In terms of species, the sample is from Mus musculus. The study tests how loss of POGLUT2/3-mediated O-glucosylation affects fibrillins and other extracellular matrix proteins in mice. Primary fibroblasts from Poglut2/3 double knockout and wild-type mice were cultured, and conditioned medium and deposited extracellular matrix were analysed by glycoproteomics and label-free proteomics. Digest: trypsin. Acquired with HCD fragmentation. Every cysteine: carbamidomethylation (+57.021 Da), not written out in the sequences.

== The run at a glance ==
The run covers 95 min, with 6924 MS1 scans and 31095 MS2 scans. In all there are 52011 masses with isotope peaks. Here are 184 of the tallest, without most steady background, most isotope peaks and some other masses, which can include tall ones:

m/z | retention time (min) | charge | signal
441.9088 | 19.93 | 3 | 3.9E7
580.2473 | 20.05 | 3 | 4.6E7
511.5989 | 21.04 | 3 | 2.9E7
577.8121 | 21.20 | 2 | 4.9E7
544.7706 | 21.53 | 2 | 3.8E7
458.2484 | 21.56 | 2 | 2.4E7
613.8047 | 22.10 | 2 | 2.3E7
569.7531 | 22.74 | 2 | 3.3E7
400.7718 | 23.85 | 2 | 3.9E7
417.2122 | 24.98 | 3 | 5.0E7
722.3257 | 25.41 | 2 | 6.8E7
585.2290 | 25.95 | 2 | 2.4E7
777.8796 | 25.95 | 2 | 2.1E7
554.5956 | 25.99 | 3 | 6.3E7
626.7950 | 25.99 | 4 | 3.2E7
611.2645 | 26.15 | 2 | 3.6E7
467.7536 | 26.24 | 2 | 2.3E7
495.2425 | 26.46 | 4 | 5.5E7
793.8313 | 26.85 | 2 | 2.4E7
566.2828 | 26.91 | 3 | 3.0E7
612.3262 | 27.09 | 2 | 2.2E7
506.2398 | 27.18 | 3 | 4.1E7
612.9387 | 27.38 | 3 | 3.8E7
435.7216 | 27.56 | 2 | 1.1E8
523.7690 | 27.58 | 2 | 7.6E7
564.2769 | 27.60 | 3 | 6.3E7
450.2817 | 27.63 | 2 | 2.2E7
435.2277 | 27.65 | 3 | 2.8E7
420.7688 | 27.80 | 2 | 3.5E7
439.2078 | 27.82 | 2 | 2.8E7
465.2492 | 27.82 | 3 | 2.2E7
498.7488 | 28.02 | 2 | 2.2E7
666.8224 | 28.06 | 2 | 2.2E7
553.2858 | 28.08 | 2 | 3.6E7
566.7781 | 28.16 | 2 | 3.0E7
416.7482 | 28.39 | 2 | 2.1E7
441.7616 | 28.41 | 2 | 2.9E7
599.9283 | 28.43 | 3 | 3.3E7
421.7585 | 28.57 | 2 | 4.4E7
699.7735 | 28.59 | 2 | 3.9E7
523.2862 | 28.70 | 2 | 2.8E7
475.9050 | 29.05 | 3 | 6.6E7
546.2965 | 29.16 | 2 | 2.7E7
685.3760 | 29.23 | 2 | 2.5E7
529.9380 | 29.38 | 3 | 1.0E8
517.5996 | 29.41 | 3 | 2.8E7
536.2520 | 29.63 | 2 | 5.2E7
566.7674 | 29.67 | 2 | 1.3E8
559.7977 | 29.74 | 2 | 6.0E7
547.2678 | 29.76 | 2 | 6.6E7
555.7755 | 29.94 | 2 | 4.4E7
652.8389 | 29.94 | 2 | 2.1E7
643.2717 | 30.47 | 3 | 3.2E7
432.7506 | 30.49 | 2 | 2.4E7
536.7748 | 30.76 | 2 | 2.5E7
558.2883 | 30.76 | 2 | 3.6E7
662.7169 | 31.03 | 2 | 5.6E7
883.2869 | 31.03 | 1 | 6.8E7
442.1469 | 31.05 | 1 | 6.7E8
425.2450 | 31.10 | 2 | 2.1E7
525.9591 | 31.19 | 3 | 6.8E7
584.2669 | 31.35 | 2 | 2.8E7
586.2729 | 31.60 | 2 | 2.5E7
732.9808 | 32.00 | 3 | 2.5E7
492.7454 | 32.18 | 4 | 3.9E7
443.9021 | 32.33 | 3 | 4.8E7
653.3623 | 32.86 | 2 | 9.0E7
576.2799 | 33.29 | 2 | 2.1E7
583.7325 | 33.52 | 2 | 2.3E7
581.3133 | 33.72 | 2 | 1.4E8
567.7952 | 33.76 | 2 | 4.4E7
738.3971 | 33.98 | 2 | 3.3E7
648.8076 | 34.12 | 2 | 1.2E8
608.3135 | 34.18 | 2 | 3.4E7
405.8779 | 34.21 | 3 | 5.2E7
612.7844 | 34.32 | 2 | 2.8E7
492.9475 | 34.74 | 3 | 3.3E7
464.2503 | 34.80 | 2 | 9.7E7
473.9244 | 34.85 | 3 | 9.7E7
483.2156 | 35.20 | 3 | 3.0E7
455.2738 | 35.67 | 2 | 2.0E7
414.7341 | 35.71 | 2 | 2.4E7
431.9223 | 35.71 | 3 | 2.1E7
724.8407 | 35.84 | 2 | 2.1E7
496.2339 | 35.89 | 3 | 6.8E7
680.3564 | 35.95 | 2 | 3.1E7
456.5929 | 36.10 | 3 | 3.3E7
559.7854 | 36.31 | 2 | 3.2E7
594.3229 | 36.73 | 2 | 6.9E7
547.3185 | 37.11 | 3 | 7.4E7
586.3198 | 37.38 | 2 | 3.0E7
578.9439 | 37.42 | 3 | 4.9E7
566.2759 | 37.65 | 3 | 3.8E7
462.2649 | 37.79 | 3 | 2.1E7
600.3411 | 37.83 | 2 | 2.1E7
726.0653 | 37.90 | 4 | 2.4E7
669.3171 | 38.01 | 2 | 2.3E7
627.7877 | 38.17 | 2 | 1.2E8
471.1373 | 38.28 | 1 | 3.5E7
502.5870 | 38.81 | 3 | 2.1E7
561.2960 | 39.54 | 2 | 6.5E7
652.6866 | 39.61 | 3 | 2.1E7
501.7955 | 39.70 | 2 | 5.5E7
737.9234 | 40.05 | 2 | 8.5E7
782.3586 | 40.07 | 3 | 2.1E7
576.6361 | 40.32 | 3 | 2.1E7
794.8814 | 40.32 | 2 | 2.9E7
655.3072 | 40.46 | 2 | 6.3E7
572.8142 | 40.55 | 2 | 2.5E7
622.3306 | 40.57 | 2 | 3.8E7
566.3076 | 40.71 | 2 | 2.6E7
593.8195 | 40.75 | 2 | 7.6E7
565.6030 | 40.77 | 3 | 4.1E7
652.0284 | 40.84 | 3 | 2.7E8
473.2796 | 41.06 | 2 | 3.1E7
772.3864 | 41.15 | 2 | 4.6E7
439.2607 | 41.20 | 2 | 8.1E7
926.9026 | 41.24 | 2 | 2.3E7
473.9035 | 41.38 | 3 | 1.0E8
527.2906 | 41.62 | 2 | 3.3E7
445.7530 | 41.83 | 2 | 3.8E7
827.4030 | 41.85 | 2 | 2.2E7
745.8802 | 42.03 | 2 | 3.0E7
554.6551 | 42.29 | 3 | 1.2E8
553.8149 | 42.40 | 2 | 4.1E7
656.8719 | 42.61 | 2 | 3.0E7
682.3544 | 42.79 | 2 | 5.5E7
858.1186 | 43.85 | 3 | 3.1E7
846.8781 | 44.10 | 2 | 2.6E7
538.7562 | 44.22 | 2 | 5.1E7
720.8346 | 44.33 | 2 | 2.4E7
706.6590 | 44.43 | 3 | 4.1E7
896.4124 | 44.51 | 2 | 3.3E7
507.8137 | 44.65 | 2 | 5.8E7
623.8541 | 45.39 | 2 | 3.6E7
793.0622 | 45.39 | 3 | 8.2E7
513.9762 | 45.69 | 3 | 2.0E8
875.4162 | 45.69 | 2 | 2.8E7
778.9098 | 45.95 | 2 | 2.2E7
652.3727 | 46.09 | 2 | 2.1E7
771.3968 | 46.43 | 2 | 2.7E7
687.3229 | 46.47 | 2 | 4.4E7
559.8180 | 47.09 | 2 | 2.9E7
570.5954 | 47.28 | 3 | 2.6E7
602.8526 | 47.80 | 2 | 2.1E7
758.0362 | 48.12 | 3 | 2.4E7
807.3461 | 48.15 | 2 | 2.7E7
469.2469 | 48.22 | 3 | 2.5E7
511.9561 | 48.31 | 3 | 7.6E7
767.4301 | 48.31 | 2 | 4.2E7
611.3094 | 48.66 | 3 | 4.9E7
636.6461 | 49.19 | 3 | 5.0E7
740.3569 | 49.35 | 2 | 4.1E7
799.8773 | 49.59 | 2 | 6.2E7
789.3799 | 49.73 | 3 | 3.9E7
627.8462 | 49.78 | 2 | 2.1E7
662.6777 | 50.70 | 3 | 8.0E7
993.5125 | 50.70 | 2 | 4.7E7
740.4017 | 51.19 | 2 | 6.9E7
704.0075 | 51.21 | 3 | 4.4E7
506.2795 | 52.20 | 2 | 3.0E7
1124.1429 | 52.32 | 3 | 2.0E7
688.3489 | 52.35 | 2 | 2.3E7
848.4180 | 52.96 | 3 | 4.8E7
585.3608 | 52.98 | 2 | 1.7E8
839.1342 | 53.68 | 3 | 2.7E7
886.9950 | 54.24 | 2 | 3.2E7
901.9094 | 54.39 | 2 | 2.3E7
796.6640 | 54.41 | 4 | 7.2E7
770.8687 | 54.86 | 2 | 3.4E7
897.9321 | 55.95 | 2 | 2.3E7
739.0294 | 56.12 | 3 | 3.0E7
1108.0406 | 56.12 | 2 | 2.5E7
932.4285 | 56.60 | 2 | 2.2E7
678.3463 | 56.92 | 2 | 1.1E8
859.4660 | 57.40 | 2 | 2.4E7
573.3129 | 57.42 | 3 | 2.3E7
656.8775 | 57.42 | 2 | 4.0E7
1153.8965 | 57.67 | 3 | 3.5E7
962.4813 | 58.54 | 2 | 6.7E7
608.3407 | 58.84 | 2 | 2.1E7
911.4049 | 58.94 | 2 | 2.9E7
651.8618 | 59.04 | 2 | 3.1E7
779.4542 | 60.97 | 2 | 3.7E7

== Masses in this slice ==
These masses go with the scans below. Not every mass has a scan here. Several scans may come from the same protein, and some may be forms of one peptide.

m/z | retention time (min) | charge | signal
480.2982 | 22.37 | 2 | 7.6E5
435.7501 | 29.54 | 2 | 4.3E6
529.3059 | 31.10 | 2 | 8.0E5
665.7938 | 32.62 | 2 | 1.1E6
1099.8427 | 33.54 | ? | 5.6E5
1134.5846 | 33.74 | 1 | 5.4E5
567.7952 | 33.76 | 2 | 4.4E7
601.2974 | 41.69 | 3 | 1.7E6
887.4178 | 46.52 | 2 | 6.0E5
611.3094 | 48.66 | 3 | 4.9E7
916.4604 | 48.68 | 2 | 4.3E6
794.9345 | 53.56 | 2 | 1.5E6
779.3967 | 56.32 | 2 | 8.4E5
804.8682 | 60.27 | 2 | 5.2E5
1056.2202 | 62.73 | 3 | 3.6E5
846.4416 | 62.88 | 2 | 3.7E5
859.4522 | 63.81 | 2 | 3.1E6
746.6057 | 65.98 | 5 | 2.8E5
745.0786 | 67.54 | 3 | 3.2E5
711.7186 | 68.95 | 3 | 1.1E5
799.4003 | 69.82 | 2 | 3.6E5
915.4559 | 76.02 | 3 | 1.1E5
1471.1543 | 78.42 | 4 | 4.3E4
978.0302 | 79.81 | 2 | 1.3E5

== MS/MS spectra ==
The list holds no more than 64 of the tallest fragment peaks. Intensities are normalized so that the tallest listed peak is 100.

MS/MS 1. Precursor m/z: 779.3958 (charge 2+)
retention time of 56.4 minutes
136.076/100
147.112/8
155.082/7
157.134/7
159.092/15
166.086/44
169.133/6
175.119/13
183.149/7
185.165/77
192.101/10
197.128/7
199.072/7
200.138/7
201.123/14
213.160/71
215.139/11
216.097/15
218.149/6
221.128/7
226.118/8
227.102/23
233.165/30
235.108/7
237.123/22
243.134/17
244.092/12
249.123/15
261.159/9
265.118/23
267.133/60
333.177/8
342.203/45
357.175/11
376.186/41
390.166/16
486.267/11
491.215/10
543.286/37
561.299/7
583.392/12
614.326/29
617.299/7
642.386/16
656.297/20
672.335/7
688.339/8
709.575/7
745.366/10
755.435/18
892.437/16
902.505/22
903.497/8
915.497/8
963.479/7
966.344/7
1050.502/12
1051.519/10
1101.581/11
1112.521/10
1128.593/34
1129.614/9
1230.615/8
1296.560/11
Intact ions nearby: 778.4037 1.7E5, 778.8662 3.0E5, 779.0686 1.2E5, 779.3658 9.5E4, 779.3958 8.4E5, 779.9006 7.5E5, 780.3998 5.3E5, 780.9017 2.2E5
Marked peaks: {"y1 +F": 166.086, "y2 +T": 267.133, "y5 +PEY": 656.297, "b2 +VL": 213.160, "b3 +E": 342.203, "b7": 755.435, "b8 +F": 902.505, "b10 +PE": 1128.593, "y2-H2O": 249.123, "b12-NH3++": 688.339, "a2": 185.165, "internal AK": 200.138, "internal LE-CO": 215.139, "internal PE": 227.102, "internal YT-CO": 237.123, "internal LE": 243.134, "internal YT": 265.118, "internal PEY": 390.166, "internal PEYT": 491.215, "Y immonium": 136.076}
Rank 1: VLEVAKDFPEYTF (confidence 99%)
Source protein: Protein disulfide-isomerase A4 (Pdia4, P08003)

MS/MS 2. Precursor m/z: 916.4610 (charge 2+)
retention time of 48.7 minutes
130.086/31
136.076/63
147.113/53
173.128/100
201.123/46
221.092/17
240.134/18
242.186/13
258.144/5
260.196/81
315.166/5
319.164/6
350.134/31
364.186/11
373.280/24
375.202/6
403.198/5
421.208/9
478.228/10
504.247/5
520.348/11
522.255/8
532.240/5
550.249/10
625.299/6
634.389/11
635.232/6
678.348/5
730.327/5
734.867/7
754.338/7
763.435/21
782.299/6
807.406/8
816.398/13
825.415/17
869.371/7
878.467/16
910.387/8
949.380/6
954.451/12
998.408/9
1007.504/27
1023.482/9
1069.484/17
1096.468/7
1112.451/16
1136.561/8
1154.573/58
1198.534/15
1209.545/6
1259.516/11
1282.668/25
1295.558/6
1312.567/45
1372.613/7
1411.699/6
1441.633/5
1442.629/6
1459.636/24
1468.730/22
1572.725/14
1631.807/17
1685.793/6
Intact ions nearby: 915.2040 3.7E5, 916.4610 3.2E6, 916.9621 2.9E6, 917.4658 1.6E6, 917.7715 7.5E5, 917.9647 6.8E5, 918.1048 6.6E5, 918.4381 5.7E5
Marked peaks: {"y1 +K": 147.113, "y2 +L": 260.196, "y3 +I": 373.280, "y4 +F": 520.348, "y5 +N": 634.389, "y6 +E": 763.435, "y7 +D": 878.467, "y8 +E": 1007.504, "y9 +F": 1154.573, "y10 +K": 1282.668, "y11 +E": 1411.699, "y12 +G": 1468.730, "y12++": 734.867, "y13 +Y": 1631.807, "y13++": 816.398, "b2 +SI": 201.123, "b3 +Y": 364.186, "b4 +G": 421.208, "b5 +E": 550.249, "b6 +K": 678.348, "b7 +F": 825.415, "b8 +E": 954.451, "b9 +D": 1069.484, "b10 +E": 1198.534, "b11 +N": 1312.567, "b12 +F": 1459.636, "b12++": 730.327, "b13 +I": 1572.725, "b14 +L": 1685.793, "y1-NH3": 130.086, "y2-H2O": 242.186, "y9-H2O": 1136.561, "b4-H2O": 403.198, "b5-H2O": 532.240, "b7-H2O": 807.406, "b11-NH3": 1295.558, "b12-H2O": 1441.633, "a2": 173.128, "a5": 522.255, "internal YG": 221.092, "internal EK-H2O": 240.134, "internal EK": 258.144, "internal GEK": 315.166, "internal YGE": 350.134, "internal NFI": 375.202, "internal YGEK": 478.228, "internal ENFI": 504.247, "Y immonium": 136.076, "b12-H2O iso1": 1442.629}
Rank 1: SIYGEKFEDENFILK (confidence 99%)
Source protein: Peptidyl-prolyl cis-trans isomerase A (Ppia, P17742)

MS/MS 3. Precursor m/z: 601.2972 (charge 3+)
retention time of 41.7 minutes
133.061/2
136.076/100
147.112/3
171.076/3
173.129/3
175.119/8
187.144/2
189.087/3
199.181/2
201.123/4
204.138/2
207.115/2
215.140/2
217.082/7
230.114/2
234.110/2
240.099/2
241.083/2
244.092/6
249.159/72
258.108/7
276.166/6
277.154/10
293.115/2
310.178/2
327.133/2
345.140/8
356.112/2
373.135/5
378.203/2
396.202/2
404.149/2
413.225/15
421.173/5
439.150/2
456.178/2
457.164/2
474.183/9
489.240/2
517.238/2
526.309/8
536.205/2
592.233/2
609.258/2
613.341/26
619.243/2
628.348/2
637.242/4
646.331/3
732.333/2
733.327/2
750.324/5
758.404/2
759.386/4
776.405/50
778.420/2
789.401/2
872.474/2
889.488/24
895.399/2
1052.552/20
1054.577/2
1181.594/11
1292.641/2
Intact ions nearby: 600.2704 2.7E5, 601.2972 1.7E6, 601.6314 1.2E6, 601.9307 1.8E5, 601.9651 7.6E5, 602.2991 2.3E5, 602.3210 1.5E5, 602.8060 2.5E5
Marked peaks: {"y1 +R": 175.119, "y2 +T": 276.166, "y3 +H": 413.225, "y3++": 207.115, "y4 +I": 526.309, "y5 +S": 613.341, "y6 +Y": 776.405, "y7 +I": 889.488, "y8 +Y": 1052.552, "y9 +E": 1181.594, "b2 +YI": 277.154, "b3 +T": 378.203, "b6 +DQE": 750.324, "y3-NH3": 396.202, "a2": 249.159, "internal SI-CO": 173.129, "internal IT-CO": 187.144, "internal TD-CO": 189.087, "internal SI": 201.123, "internal IT": 215.140, "internal TD": 217.082, "internal QE-CO": 230.114, "internal QE-H2O": 240.099, "internal DQ": 244.092, "internal QE": 258.108, "internal EY": 293.115, "internal TDQ": 345.140, "internal DQE": 373.135, "internal QEY": 421.173, "internal TDQE": 474.183, "Y immonium": 136.076}
Rank 1: YITDQEYIYSIHTR (confidence 99%)
Source protein: Epididymis-specific alpha-mannosidase (Man2b2, O54782)

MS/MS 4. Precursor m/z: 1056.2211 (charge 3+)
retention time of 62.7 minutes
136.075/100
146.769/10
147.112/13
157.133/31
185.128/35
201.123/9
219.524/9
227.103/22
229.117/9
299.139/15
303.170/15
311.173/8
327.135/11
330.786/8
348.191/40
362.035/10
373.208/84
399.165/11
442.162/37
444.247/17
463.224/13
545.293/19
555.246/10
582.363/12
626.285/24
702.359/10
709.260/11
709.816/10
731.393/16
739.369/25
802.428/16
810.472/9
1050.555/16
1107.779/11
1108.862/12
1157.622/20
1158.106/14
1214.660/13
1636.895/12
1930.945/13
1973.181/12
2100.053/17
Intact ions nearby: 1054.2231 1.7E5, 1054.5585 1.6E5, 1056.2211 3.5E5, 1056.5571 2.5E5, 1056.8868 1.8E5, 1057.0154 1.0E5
Marked peaks: {"y1 +K": 147.112, "y3 +PE": 373.208, "y4 +A": 444.247, "y5 +T": 545.293, "y7 +SV": 731.393, "y8 +A": 802.428, "y11 +ELL": 1157.622, "y15": 1636.895, "b2 +AL": 185.128, "b3 +Y": 348.191, "b5 +YD": 626.285, "b6 +L": 739.369, "a2": 157.133, "internal VT": 201.123, "internal PE": 227.103, "internal DL": 229.117, "internal YY-CO": 299.139, "internal YY": 327.135, "internal YYD": 442.162, "internal LYYD": 555.246, "Y immonium": 136.075}
Rank 1: ALYYDLITNPDIHSTYKELLASVTAPEK isolated at M+1 (confidence 85%)
Source protein: Pigment epithelium-derived factor (Serpinf1, P97298)

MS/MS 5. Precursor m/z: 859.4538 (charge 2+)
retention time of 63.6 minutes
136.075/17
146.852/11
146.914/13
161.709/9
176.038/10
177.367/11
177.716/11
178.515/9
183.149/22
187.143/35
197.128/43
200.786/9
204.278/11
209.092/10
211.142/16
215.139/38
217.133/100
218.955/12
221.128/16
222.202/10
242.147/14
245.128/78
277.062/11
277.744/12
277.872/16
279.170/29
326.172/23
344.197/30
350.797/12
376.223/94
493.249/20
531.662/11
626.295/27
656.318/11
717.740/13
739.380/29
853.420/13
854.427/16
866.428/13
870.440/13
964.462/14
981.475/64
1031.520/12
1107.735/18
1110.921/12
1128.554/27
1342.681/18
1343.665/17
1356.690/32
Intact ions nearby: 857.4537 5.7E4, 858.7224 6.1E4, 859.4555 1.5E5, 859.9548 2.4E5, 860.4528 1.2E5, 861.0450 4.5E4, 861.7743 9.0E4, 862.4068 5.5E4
Marked peaks: {"y2 +FL": 279.170, "y3 +P": 376.223, "y8": 1031.520, "y11 +PLD": 1356.690, "b2 +LT": 215.139, "b11": 1342.681, "y9-H2O": 1128.554, "b2-H2O": 197.128, "b3-H2O": 344.197, "a2": 187.143, "internal PLD": 326.172, "internal HLNQ": 493.249, "internal PLDYH": 626.295, "internal PLDYHL": 739.380, "Y immonium": 136.075}
Rank 1: LTFPLDYHLNQPFL (confidence 55%) or LTFPLDYHLNQPFI (confidence 25%)
The I/L forms fit the peaks equally well.
Source protein: Pigment epithelium-derived factor (Serpinf1, P97298), if the peptide is right

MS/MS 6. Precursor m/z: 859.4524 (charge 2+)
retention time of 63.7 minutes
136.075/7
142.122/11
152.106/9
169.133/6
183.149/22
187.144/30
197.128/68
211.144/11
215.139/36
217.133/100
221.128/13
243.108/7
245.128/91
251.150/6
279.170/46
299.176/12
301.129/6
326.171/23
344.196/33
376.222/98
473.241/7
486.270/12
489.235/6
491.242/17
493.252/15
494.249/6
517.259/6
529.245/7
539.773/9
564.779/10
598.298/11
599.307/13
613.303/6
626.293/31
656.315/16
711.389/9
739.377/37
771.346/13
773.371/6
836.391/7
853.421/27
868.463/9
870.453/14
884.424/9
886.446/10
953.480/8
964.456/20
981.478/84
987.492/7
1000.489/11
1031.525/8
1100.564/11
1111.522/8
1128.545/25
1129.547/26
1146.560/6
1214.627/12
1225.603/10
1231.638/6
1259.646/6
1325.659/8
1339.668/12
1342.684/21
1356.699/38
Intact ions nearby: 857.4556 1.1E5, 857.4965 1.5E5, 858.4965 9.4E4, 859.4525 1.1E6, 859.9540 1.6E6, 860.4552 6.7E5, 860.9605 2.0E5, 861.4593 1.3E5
Marked peaks: {"y2 +FL": 279.170, "y3 +P": 376.222, "y7": 868.463, "y8 +Y": 1031.525, "y9 +D": 1146.560, "y10 +L": 1259.646, "y11 +P": 1356.699, "b2 +LT": 215.139, "b8": 987.492, "b8++": 494.249, "b9 +L": 1100.564, "b10 +N": 1214.627, "b11 +Q": 1342.684, "y4-H2O": 486.270, "y9-H2O": 1128.545, "y9-NH3": 1129.547, "y9-H2O++": 564.779, "y11-NH3": 1339.668, "b2-H2O": 197.128, "b3-H2O": 344.196, "b10-NH3++": 599.307, "b11-NH3": 1325.659, "a2": 187.144, "internal PL-CO": 183.149, "internal PL": 211.144, "internal FP-CO": 217.133, "internal NQ": 243.108, "internal FP": 245.128, "internal HL": 251.150, "internal YH": 301.129, "internal PLD": 326.171, "internal FPLD": 473.241, "internal PLDY": 489.235, "internal HLNQ": 493.252, "internal PLDYH": 626.293, "internal PLDYHL": 739.377, "Y immonium": 136.075}
Rank 1: LTFPLDYHLNQPFL (confidence 65%) or LTFPLDYHLNQPFI (confidence 30%)
The I/L forms fit the peaks equally well.
Source protein: Pigment epithelium-derived factor (Serpinf1, P97298)

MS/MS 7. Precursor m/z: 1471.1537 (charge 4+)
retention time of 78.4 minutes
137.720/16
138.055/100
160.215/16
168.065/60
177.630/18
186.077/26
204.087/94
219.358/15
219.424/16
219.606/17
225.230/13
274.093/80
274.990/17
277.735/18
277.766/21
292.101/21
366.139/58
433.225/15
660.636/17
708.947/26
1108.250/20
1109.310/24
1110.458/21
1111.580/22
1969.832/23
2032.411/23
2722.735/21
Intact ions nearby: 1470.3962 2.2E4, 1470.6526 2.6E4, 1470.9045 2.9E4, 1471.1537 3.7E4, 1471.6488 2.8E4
Marked peaks: none
Rank 1: no peptide assigned

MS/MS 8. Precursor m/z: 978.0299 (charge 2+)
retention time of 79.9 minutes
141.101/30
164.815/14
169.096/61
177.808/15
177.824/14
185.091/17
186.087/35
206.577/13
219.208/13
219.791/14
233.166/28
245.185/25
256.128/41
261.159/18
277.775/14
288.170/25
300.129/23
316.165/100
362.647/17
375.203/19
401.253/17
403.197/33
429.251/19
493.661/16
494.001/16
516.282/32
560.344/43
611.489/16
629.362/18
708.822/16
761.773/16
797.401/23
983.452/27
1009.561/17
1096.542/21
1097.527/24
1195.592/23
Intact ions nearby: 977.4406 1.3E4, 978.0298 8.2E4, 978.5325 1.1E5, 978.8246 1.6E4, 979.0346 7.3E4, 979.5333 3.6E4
Marked peaks: {"y2 +IL": 245.185, "y5 +PAF": 560.344, "b2 +NA": 186.087, "b3 +N": 300.129, "b9": 983.452, "b11 +IV": 1195.592, "y6-H2O": 629.362, "internal SPA": 256.128, "internal PAF": 316.165, "internal SPAF": 403.197, "internal PAFI": 429.251}
Rank 1: NANPSELEQIVLSPAFIL (confidence 90%)
Source protein: Collagen alpha-3(VI) chain (Col6a3, E9PWQ3)

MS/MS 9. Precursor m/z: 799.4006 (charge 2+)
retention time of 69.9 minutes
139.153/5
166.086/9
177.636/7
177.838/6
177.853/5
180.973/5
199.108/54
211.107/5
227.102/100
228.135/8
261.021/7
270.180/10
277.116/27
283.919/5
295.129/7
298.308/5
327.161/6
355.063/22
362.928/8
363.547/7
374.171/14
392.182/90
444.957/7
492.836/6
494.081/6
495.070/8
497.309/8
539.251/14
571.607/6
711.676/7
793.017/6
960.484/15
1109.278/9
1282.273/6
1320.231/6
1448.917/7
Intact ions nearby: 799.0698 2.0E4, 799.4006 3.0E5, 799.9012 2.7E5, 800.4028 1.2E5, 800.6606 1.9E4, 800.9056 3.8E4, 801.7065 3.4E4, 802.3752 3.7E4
Marked peaks: {"y1 +F": 166.086, "y2 +E": 295.129, "y3 +P": 392.182, "y4 +F": 539.251, "b3 +IGV": 270.180, "b5 +VQ": 497.309, "b9": 960.484, "y2-H2O": 277.116, "y3-H2O": 374.171}
Rank 1: IGVVQFSNDVFPEF (confidence 99%)
Source protein: Collagen alpha-3(VI) chain (Col6a3, E9PWQ3)

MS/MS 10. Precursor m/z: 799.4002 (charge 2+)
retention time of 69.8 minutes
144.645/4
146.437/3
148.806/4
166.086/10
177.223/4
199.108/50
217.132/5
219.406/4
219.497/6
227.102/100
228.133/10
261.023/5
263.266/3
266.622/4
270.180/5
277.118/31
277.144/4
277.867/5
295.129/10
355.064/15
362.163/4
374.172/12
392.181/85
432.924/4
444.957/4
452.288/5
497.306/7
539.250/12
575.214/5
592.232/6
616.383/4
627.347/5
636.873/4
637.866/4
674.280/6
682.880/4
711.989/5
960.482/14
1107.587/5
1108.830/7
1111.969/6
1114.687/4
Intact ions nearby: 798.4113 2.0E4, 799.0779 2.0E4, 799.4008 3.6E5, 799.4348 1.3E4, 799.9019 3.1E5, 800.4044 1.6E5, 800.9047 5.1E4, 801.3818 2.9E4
Same precursor as scan 9 and at about the same time. The peaks in common include scan 9's b3, b5, b9, y1, y2, y3 and y4.
Marked peaks: {"y1 +F": 166.086, "y2 +E": 295.129, "y3 +P": 392.181, "y4 +F": 539.250, "b3 +IGV": 270.180, "b5 +VQ": 497.306, "b9": 960.482, "y2-H2O": 277.118, "y3-H2O": 374.172, "b6-NH3": 627.347}
Rank 1: IGVVQFSNDVFPEF (confidence 99%)
Source protein: Collagen alpha-3(VI) chain (Col6a3, E9PWQ3)

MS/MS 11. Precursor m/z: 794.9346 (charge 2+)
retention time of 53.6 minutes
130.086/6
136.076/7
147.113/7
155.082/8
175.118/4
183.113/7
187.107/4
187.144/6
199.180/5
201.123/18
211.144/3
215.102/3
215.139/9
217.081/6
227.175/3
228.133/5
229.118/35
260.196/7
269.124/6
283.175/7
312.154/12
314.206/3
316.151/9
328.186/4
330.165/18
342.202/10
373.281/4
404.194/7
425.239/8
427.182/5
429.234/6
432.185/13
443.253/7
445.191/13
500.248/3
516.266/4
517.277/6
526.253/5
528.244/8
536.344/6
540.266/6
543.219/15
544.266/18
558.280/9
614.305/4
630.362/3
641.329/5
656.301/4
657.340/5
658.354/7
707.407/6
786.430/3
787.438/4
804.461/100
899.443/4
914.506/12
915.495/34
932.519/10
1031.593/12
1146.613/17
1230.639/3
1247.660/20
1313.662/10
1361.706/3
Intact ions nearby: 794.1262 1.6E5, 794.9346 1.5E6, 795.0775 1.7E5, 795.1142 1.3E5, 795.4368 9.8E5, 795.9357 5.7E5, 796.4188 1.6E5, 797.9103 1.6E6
Marked peaks: {"y1 +K": 147.113, "y2 +L": 260.196, "y3 +I": 373.281, "y4 +Y": 536.344, "y6 +GN": 707.407, "y7 +P": 804.461, "y8 +Q": 932.519, "y9 +V": 1031.593, "y10 +D": 1146.613, "y11 +T": 1247.660, "b2 +ID": 229.118, "b3 +I": 342.202, "b4 +T": 443.253, "b5 +D": 558.280, "b6 +V": 657.340, "y1-NH3": 130.086, "y7-NH3": 787.438, "y8-NH3": 915.495, "y11-NH3": 1230.639, "b4-H2O": 425.239, "b5-H2O": 540.266, "a2": 201.123, "a3": 314.206, "internal PG": 155.082, "internal DV-CO": 187.107, "internal IT-CO": 187.144, "internal IL-CO": 199.180, "internal DV": 215.102, "internal IT": 215.139, "internal TD": 217.081, "internal IL": 227.175, "internal VQ": 228.133, "internal PGN": 269.124, "internal DIT-H2O": 312.154, "internal TDV": 316.151, "internal DIT": 330.165, "internal ITDV": 429.234, "internal PGNY": 432.185, "internal DITD": 445.191, "internal PGNYIL": 658.354, "Y immonium": 136.076}
Rank 1: IDITDVQPGNYILK (confidence 99%)
Source protein: Lysyl oxidase homolog 1 (Loxl1, P97873) (or a close relative)

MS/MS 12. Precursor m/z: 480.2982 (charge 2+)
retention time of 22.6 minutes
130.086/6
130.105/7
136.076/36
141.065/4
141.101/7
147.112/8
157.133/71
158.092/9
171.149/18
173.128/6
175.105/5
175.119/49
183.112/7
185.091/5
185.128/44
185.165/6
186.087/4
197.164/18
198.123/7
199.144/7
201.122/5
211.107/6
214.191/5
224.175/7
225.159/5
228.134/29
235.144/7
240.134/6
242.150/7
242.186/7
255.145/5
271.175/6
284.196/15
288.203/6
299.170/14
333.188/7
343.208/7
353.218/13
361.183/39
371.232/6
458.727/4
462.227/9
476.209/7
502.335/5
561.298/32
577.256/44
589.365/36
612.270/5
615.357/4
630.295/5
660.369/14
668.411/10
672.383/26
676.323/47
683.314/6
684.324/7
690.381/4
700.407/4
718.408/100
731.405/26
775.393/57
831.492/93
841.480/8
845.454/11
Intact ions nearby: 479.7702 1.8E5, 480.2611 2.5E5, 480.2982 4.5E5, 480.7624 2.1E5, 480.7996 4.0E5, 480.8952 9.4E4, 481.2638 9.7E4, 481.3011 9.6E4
Marked peaks: {"y1 +R": 175.119, "y2 +I": 288.203, "y4 +TL": 502.335, "y5 +S": 589.365, "y6 +E": 718.408, "y7 +L": 831.492, "b2 +KL": 242.186, "b3 +E": 371.232, "y1-NH3": 158.092, "y2-NH3": 271.175, "b2-H2O": 224.175, "b2-NH3": 225.159, "b3-H2O": 353.218, "a2": 214.191}
Rank 1: KLESTLIR (confidence 99%)
Source protein: Dipeptidyl peptidase 2 (Dpp7, Q9ET22)
Probable co-eluting peptide: AIVVTDGER, 2+, precursor 480.26. Ions: b2 185.128, b3 284.196, y3 361.183, y4 476.209, y5 577.256, y6 676.323, y7 775.393

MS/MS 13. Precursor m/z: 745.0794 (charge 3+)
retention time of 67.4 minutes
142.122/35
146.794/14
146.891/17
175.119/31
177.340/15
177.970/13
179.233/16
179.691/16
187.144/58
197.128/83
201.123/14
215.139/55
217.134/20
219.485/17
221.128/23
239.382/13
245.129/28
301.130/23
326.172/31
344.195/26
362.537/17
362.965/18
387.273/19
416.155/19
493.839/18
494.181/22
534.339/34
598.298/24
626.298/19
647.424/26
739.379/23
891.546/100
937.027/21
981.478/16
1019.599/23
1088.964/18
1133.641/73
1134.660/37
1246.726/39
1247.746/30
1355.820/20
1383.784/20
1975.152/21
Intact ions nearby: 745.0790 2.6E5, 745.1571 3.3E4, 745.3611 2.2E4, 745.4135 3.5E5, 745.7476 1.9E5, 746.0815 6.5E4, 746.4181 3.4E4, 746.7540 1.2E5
Marked peaks: {"y1 +R": 175.119, "y3 +VL": 387.273, "y4 +F": 534.339, "y5 +L": 647.424, "y7 +PF": 891.546, "y8 +Q": 1019.599, "y9 +N": 1133.641, "y10 +L": 1246.726, "y11 +H": 1383.784, "b2 +LT": 215.139, "b2-H2O": 197.128, "b3-H2O": 344.195, "a2": 187.144, "internal FP-CO": 217.134, "internal FP": 245.129, "internal YH": 301.130, "internal PLD": 326.172, "internal DYH": 416.155, "internal PLDYHL": 739.379}
Rank 1: LTFPLDYHLNQPFLFVLR (confidence 70%) or LTFPLDYHLNQPFIFVLR (confidence 25%)
The I/L forms fit the peaks equally well.
Source protein: Pigment epithelium-derived factor (Serpinf1, P97298)

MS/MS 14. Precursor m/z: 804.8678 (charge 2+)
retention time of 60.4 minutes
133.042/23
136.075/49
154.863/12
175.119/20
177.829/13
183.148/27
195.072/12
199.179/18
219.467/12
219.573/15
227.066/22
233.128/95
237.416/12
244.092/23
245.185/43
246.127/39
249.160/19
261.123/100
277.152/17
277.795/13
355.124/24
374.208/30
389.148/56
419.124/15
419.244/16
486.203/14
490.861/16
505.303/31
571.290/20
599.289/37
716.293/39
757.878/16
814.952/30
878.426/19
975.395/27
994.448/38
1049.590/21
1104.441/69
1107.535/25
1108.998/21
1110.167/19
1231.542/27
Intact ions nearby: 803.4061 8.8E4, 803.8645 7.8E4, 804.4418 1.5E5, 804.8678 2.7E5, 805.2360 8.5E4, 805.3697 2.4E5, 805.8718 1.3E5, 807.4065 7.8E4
Marked peaks: {"y2 +LL": 245.185, "y4 +PY": 505.303, "b3 +CID": 389.148, "b4 +P": 486.203, "b5 +I": 599.289, "b8 +SCE": 975.395, "b9 +E": 1104.441, "a1": 133.042, "a2": 246.127, "a5": 571.290, "internal PYL": 374.208, "internal CEE": 419.124, "internal PISCEE": 716.293, "Y immonium": 136.075}
Rank 1: CIDPISCEEPYLL (confidence 99%)
Source protein: Fibulin-5 (Fbln5, Q9WVH9)

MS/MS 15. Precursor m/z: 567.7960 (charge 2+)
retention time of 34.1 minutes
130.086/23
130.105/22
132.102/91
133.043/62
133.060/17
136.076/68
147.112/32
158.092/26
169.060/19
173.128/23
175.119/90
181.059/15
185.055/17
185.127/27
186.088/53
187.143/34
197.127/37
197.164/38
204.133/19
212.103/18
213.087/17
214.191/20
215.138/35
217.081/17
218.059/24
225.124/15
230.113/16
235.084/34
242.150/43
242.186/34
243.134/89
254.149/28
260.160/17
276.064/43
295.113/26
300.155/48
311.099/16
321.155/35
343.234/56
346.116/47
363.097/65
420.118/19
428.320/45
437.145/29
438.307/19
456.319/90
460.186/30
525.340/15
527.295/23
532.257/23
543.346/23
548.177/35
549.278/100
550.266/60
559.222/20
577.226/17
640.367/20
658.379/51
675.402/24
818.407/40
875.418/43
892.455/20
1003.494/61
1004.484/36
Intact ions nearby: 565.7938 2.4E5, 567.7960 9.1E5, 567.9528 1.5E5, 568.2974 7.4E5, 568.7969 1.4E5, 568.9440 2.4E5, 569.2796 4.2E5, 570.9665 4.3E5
Marked peaks: {"y1 +L": 132.102, "y2 +Q": 260.160, "b2 +KI": 242.186, "b3 +T": 343.234, "b4 +I": 456.319, "b5 +S": 543.346, "b6 +D": 658.379, "b7 +C": 818.407, "b8 +G": 875.418, "b9 +Q": 1003.494, "y2-H2O": 242.150, "y2-NH3": 243.134, "y3-NH3": 300.155, "y4-NH3": 460.186, "b4-H2O": 438.307, "b5-H2O": 525.340, "b6-H2O": 640.367, "a2": 214.191, "a4": 428.320, "internal CGQ": 346.116, "internal SDC": 363.097, "internal SDCG": 420.118, "C(cam) immonium": 133.043}
Rank 1: KITISDCGQL (confidence 99%)
Source protein: Peptidyl-prolyl cis-trans isomerase A (Ppia, P17742)

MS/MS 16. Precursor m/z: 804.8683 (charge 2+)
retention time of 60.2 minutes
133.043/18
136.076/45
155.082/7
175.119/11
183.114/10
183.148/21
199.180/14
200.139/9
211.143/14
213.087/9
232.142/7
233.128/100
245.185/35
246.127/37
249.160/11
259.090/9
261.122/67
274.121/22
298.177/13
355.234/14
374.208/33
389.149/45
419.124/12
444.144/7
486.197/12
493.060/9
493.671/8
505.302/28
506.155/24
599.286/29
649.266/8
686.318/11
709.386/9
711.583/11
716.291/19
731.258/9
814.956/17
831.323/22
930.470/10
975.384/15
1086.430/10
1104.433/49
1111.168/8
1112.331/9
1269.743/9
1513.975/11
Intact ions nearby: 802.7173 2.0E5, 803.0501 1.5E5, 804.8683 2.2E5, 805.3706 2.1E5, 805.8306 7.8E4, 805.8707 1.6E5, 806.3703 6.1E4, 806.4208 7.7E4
The same precursor as scan 14 and at about the same time. Recurring here: that scan's b3, b4, b5, b8, b9, y2 and y4.
Marked peaks: {"y2 +LL": 245.185, "y4 +PY": 505.302, "b2 +CI": 274.121, "b3 +D": 389.149, "b4 +P": 486.197, "b5 +I": 599.286, "b6 +S": 686.318, "b8 +CE": 975.384, "b9 +E": 1104.433, "b9-H2O": 1086.430, "a1": 133.043, "a2": 246.127, "internal PIS": 298.177, "internal PYL": 374.208, "internal CEE": 419.124, "internal SCEE": 506.155, "internal PISCEE": 716.291, "Y immonium": 136.076}
Rank 1: CIDPISCEEPYLL (confidence 99%)
Source protein: Fibulin-5 (Fbln5, Q9WVH9)

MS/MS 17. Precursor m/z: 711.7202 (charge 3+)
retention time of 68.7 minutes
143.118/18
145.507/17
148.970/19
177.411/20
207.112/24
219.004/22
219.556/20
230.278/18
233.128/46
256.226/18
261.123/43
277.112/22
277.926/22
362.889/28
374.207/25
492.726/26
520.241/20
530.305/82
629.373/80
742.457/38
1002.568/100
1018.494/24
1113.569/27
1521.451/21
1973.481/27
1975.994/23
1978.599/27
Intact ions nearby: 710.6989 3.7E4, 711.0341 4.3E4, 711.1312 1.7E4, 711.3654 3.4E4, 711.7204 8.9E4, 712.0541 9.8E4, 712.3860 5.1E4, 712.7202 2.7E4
Marked peaks: {"y5": 530.305, "y6 +V": 629.373, "y7 +L": 742.457, "y9 +PY": 1002.568, "b5": 520.241, "b9": 1018.494, "b10-H2O": 1113.569, "a2": 207.112, "internal PY-CO": 233.128, "internal PY": 261.123, "internal LPY": 374.207}
Rank 1: SFGDLQEQILPYLVGVAQR (confidence 90%)
Source protein: Collagen alpha-3(VI) chain (Col6a3, E9PWQ3)

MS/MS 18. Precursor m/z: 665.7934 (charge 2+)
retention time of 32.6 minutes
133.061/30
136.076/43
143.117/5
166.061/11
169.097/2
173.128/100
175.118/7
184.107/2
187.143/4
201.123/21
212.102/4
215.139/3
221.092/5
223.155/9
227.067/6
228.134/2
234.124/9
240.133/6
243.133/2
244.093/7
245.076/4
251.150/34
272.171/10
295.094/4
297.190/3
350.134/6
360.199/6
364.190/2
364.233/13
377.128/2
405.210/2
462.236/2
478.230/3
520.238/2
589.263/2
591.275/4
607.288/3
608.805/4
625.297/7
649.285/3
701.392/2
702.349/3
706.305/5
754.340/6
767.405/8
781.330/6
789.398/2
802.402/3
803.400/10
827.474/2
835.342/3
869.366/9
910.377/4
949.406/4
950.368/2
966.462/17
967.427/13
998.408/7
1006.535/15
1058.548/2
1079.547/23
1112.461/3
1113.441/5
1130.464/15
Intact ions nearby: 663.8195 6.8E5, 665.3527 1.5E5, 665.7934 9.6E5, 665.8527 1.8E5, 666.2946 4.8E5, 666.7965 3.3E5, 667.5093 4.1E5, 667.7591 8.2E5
Against scan 2, the neutral mass is about 501.34 Da lighter. Shared peaks include scan 2's b2 and b3. Shifted by that mass: scan 2's y7 to 377.128 (y3 here), y10 to 781.330 (y6 here), y11 to 910.377 (y7 here), y13 to 1130.464 (y9 here).
Marked peaks: {"y1 +N": 133.061, "y3 +DE": 377.128, "y6 +KFE": 781.330, "y7 +E": 910.377, "y9 +YG": 1130.464, "b2 +SI": 201.123, "b3 +Y": 364.190, "y2-H2O": 244.093, "y2-NH3": 245.076, "y8-NH3": 950.368, "y9-H2O": 1112.461, "y9-NH3": 1113.441, "a2": 173.128, "internal YG": 221.092, "internal YGE": 350.134, "internal EKF": 405.210, "internal GEKF": 462.236, "internal YGEK": 478.230, "internal KFED": 520.238, "Y immonium": 136.076}
Rank 1: SIYGEKFEDEN (confidence 99%)
Source protein: Peptidyl-prolyl cis-trans isomerase A (Ppia, P17742) (or a close relative)

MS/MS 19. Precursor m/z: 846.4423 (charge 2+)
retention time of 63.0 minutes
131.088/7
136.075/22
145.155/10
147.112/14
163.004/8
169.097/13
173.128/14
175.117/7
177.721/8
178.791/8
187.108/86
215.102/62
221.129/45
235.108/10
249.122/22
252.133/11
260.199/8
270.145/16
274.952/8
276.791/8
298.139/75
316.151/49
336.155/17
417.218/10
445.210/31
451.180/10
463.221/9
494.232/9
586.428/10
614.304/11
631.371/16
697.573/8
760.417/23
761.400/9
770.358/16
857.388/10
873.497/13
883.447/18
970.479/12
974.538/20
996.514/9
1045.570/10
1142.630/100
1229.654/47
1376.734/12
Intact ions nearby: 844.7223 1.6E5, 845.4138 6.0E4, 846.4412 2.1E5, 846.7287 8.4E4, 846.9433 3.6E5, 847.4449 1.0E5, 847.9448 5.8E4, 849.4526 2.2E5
Marked peaks: {"y1 +K": 147.112, "y2 +I": 260.199, "y5 +EEL": 631.371, "y6 +E": 760.417, "y7 +I": 873.497, "y8 +T": 974.538, "y9 +A": 1045.570, "y10 +P": 1142.630, "y11 +S": 1229.654, "y12 +F": 1376.734, "b2 +DV": 215.102, "b3 +T": 316.151, "b4 +F": 463.221, "b3-H2O": 298.139, "b4-H2O": 445.210, "a2": 187.108, "internal PA": 169.097, "internal TF-CO": 221.129, "internal FS": 235.108, "internal TF": 249.122, "internal PAT-H2O": 252.133, "internal PAT": 270.145, "internal TFS": 336.155}
Rank 1: DVTFSPATIEEELIK (confidence 99%)
Source protein: Mesencephalic astrocyte-derived neurotrophic factor (Manf, Q9CXI5)

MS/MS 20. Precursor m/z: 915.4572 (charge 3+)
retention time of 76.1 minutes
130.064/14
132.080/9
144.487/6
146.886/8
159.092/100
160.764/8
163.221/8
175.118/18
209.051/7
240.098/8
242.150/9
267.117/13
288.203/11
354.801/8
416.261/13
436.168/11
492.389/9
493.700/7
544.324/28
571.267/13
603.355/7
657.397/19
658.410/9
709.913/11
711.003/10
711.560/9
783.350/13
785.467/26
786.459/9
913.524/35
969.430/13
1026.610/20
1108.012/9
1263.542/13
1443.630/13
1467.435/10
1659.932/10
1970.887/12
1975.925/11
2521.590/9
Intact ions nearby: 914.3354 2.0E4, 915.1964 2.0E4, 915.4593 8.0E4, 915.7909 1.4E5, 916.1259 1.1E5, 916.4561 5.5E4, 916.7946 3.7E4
Marked peaks: {"y1 +R": 175.118, "y2 +L": 288.203, "y3 +Q": 416.261, "y4 +Q": 544.324, "y5 +L": 657.397, "y6 +Q": 785.467, "y7 +Q": 913.524, "y8 +L": 1026.610, "b11": 1263.542, "b13-H2O": 1443.630, "a2": 267.117, "internal LQ": 242.150, "W immonium": 159.092}
Rank 1: YMWPDPSGTLDPTWALQQLQQLR (confidence 90%)
Source protein: Epididymis-specific alpha-mannosidase (Man2b2, O54782)

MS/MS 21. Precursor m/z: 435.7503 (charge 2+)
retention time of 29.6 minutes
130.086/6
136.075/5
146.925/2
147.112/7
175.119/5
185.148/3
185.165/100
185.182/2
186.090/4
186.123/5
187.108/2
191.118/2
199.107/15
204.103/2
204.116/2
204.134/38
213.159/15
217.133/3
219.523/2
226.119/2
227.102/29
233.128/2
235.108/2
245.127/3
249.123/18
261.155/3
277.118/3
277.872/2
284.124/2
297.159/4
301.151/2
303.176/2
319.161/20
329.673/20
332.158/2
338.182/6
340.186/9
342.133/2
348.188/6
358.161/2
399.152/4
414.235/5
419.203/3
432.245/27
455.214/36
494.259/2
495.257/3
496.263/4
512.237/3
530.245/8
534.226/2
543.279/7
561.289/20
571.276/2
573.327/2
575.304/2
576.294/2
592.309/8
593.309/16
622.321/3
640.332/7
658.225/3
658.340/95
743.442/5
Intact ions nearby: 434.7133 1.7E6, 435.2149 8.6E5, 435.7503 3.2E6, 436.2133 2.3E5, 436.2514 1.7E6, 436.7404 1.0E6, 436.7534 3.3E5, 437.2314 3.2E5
Marked peaks: none
Rank 1: unidentified

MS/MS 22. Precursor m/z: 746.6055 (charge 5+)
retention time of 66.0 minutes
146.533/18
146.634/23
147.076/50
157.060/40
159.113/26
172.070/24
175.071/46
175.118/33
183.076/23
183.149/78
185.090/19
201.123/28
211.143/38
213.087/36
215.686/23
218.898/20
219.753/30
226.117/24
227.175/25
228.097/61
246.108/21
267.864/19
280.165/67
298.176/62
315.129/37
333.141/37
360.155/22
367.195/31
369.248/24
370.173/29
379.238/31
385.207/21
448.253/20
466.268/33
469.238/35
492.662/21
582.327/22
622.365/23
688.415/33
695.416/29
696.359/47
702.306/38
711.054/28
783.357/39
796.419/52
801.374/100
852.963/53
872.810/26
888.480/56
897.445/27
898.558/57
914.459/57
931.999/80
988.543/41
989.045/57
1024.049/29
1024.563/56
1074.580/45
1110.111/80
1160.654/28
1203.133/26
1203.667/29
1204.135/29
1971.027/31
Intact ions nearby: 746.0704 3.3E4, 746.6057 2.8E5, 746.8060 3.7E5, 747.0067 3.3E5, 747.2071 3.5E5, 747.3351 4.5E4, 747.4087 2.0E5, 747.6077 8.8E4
Marked peaks: {"y1 +R": 175.118, "y12++": 696.359, "y14++ +SL": 796.419, "y15++ +L": 852.963, "y16++ +A": 888.480, "y17++ +S": 931.999, "y18++ +L": 988.543, "y19++ +A": 1024.049, "y20++ +T": 1074.580, "y21++ +A": 1110.111, "y23++ +SV": 1203.133, "b2 +SS": 175.071, "b3 +A": 246.108, "b4 +S": 333.141, "b8": 702.306, "b9 +V": 801.374, "b10 +L": 914.459, "b2-H2O": 157.060, "b3-H2O": 228.097, "b4-H2O": 315.129, "b9-H2O": 783.357, "b10-NH3": 897.445, "a2": 147.076, "internal GN": 172.070, "internal PL-CO": 183.149, "internal SP": 185.090, "internal LS": 201.123, "internal PL": 211.143, "internal LL": 227.175, "internal LSP-H2O": 280.165, "internal LSP": 298.176, "internal PTGN": 370.173, "internal SPLS": 385.207, "internal PTGNV": 469.238, "internal PTGNVL": 582.327, "y18++ iso1": 989.045}
Rank 1: SSASPTGNVLLSPLSVATALSALSLGAEHRTESVIHR (confidence 90%)
Source protein: Pigment epithelium-derived factor (Serpinf1, P97298)

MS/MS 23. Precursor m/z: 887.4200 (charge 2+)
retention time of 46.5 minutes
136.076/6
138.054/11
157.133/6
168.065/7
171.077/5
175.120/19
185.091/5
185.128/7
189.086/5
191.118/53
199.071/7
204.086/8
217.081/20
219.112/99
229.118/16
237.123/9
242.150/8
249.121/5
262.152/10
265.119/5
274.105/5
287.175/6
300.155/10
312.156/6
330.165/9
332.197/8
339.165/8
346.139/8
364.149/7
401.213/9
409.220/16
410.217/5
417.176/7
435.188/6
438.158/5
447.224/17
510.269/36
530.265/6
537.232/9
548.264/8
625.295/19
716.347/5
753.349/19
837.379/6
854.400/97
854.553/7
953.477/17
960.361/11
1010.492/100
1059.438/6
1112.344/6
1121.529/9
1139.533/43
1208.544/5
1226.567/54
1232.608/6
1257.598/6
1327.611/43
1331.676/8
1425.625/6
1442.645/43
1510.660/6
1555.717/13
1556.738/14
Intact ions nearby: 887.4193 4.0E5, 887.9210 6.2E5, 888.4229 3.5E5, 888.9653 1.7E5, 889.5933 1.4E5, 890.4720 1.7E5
Marked peaks: {"y1 +R": 175.120, "y2 +S": 262.152, "y3 +F": 409.220, "y4 +T": 510.269, "y5 +D": 625.295, "y6 +Q": 753.349, "y7 +T": 854.400, "y8 +V": 953.477, "y9 +G": 1010.492, "y10 +E": 1139.533, "y11 +S": 1226.567, "y12 +T": 1327.611, "y13 +D": 1442.645, "y14 +L": 1555.717, "b2 +FA": 219.112, "b3 +L": 332.197, "b4 +D": 447.224, "b5 +T": 548.264, "y7-NH3": 837.379, "y10-H2O": 1121.529, "y11-H2O": 1208.544, "y13-NH3": 1425.625, "b5-H2O": 530.265, "a2": 191.118, "internal AL-CO": 157.133, "internal TS-H2O": 171.077, "internal AL": 185.128, "internal TS": 189.086, "internal DT-H2O": 199.071, "internal DT": 217.081, "internal LD": 229.118, "internal TF": 249.121, "internal SEG": 274.105, "internal ALD": 300.155, "internal LDT-H2O": 312.156, "internal LDT": 330.165, "internal DTF-H2O": 346.139, "internal DTF": 364.149}
Rank 1: FALDTSEGVTQDTFSR (confidence 99%)
Source protein: Collagen alpha-3(VI) chain (Col6a3, E9PWQ3)

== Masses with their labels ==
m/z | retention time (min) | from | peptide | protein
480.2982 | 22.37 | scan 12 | KLESTLIR | Dpp7
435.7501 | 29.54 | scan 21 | not assigned | -
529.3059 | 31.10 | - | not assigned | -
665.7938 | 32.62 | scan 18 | SIYGEKFEDEN | Ppia (or a close relative)
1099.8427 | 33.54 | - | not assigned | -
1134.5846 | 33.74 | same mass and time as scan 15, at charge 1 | KITISDCGQL | Ppia
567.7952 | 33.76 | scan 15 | KITISDCGQL | Ppia
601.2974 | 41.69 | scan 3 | YITDQEYIYSIHTR | Man2b2
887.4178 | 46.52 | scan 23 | FALDTSEGVTQDTFSR | Col6a3
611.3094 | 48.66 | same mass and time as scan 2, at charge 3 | SIYGEKFEDENFILK | Ppia
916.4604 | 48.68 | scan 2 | SIYGEKFEDENFILK | Ppia
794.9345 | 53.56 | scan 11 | IDITDVQPGNYILK | Loxl1 (or a close relative)
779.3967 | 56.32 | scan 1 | VLEVAKDFPEYTF | Pdia4
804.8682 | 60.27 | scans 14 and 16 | CIDPISCEEPYLL | Fbln5
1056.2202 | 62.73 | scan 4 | ALYYDLITNPDIHSTYKELLASVTAPEK isolated at M+1 | Serpinf1
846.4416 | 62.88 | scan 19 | DVTFSPATIEEELIK | Manf
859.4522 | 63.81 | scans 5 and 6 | LTFPLDYHLNQPFL (I or L uncertain) | Serpinf1
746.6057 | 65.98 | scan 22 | SSASPTGNVLLSPLSVATALSALSLGAEHRTESVIHR | Serpinf1
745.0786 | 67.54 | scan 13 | LTFPLDYHLNQPFLFVLR (I or L uncertain) | Serpinf1
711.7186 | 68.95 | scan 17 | SFGDLQEQILPYLVGVAQR | Col6a3
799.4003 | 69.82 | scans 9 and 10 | IGVVQFSNDVFPEF | Col6a3
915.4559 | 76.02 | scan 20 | YMWPDPSGTLDPTWALQQLQQLR | Man2b2
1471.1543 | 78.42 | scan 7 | not assigned | -
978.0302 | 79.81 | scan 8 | NANPSELEQIVLSPAFIL | Col6a3

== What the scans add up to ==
- Scans 2, 15 and 18: 3 peptides of Peptidyl-prolyl cis-trans isomerase A (Ppia, P17742). These scans cover residues 77-91 and 155-164 of its 164 residues. 1 of the peptides could also come from a close relative.
- Scans 3 and 20: 2 peptides of Epididymis-specific alpha-mannosidase (Man2b2, O54782). These scans cover residues 389-411 and 682-695 of its 1018 residues.
- Scans 4, 6, 13 and 22: 4 peptides of Pigment epithelium-derived factor (Serpinf1, P97298). These scans cover residues 69-133 and 381-398 of its 417 residues. Scan 5 may belong here too.
- Scans 8, 9, 10, 17 and 23: 4 peptides of Collagen alpha-3(VI) chain (Col6a3, E9PWQ3). These scans cover residues 406-424, 976-993, 1472-1485 and 2402-2417 of its 3284 residues.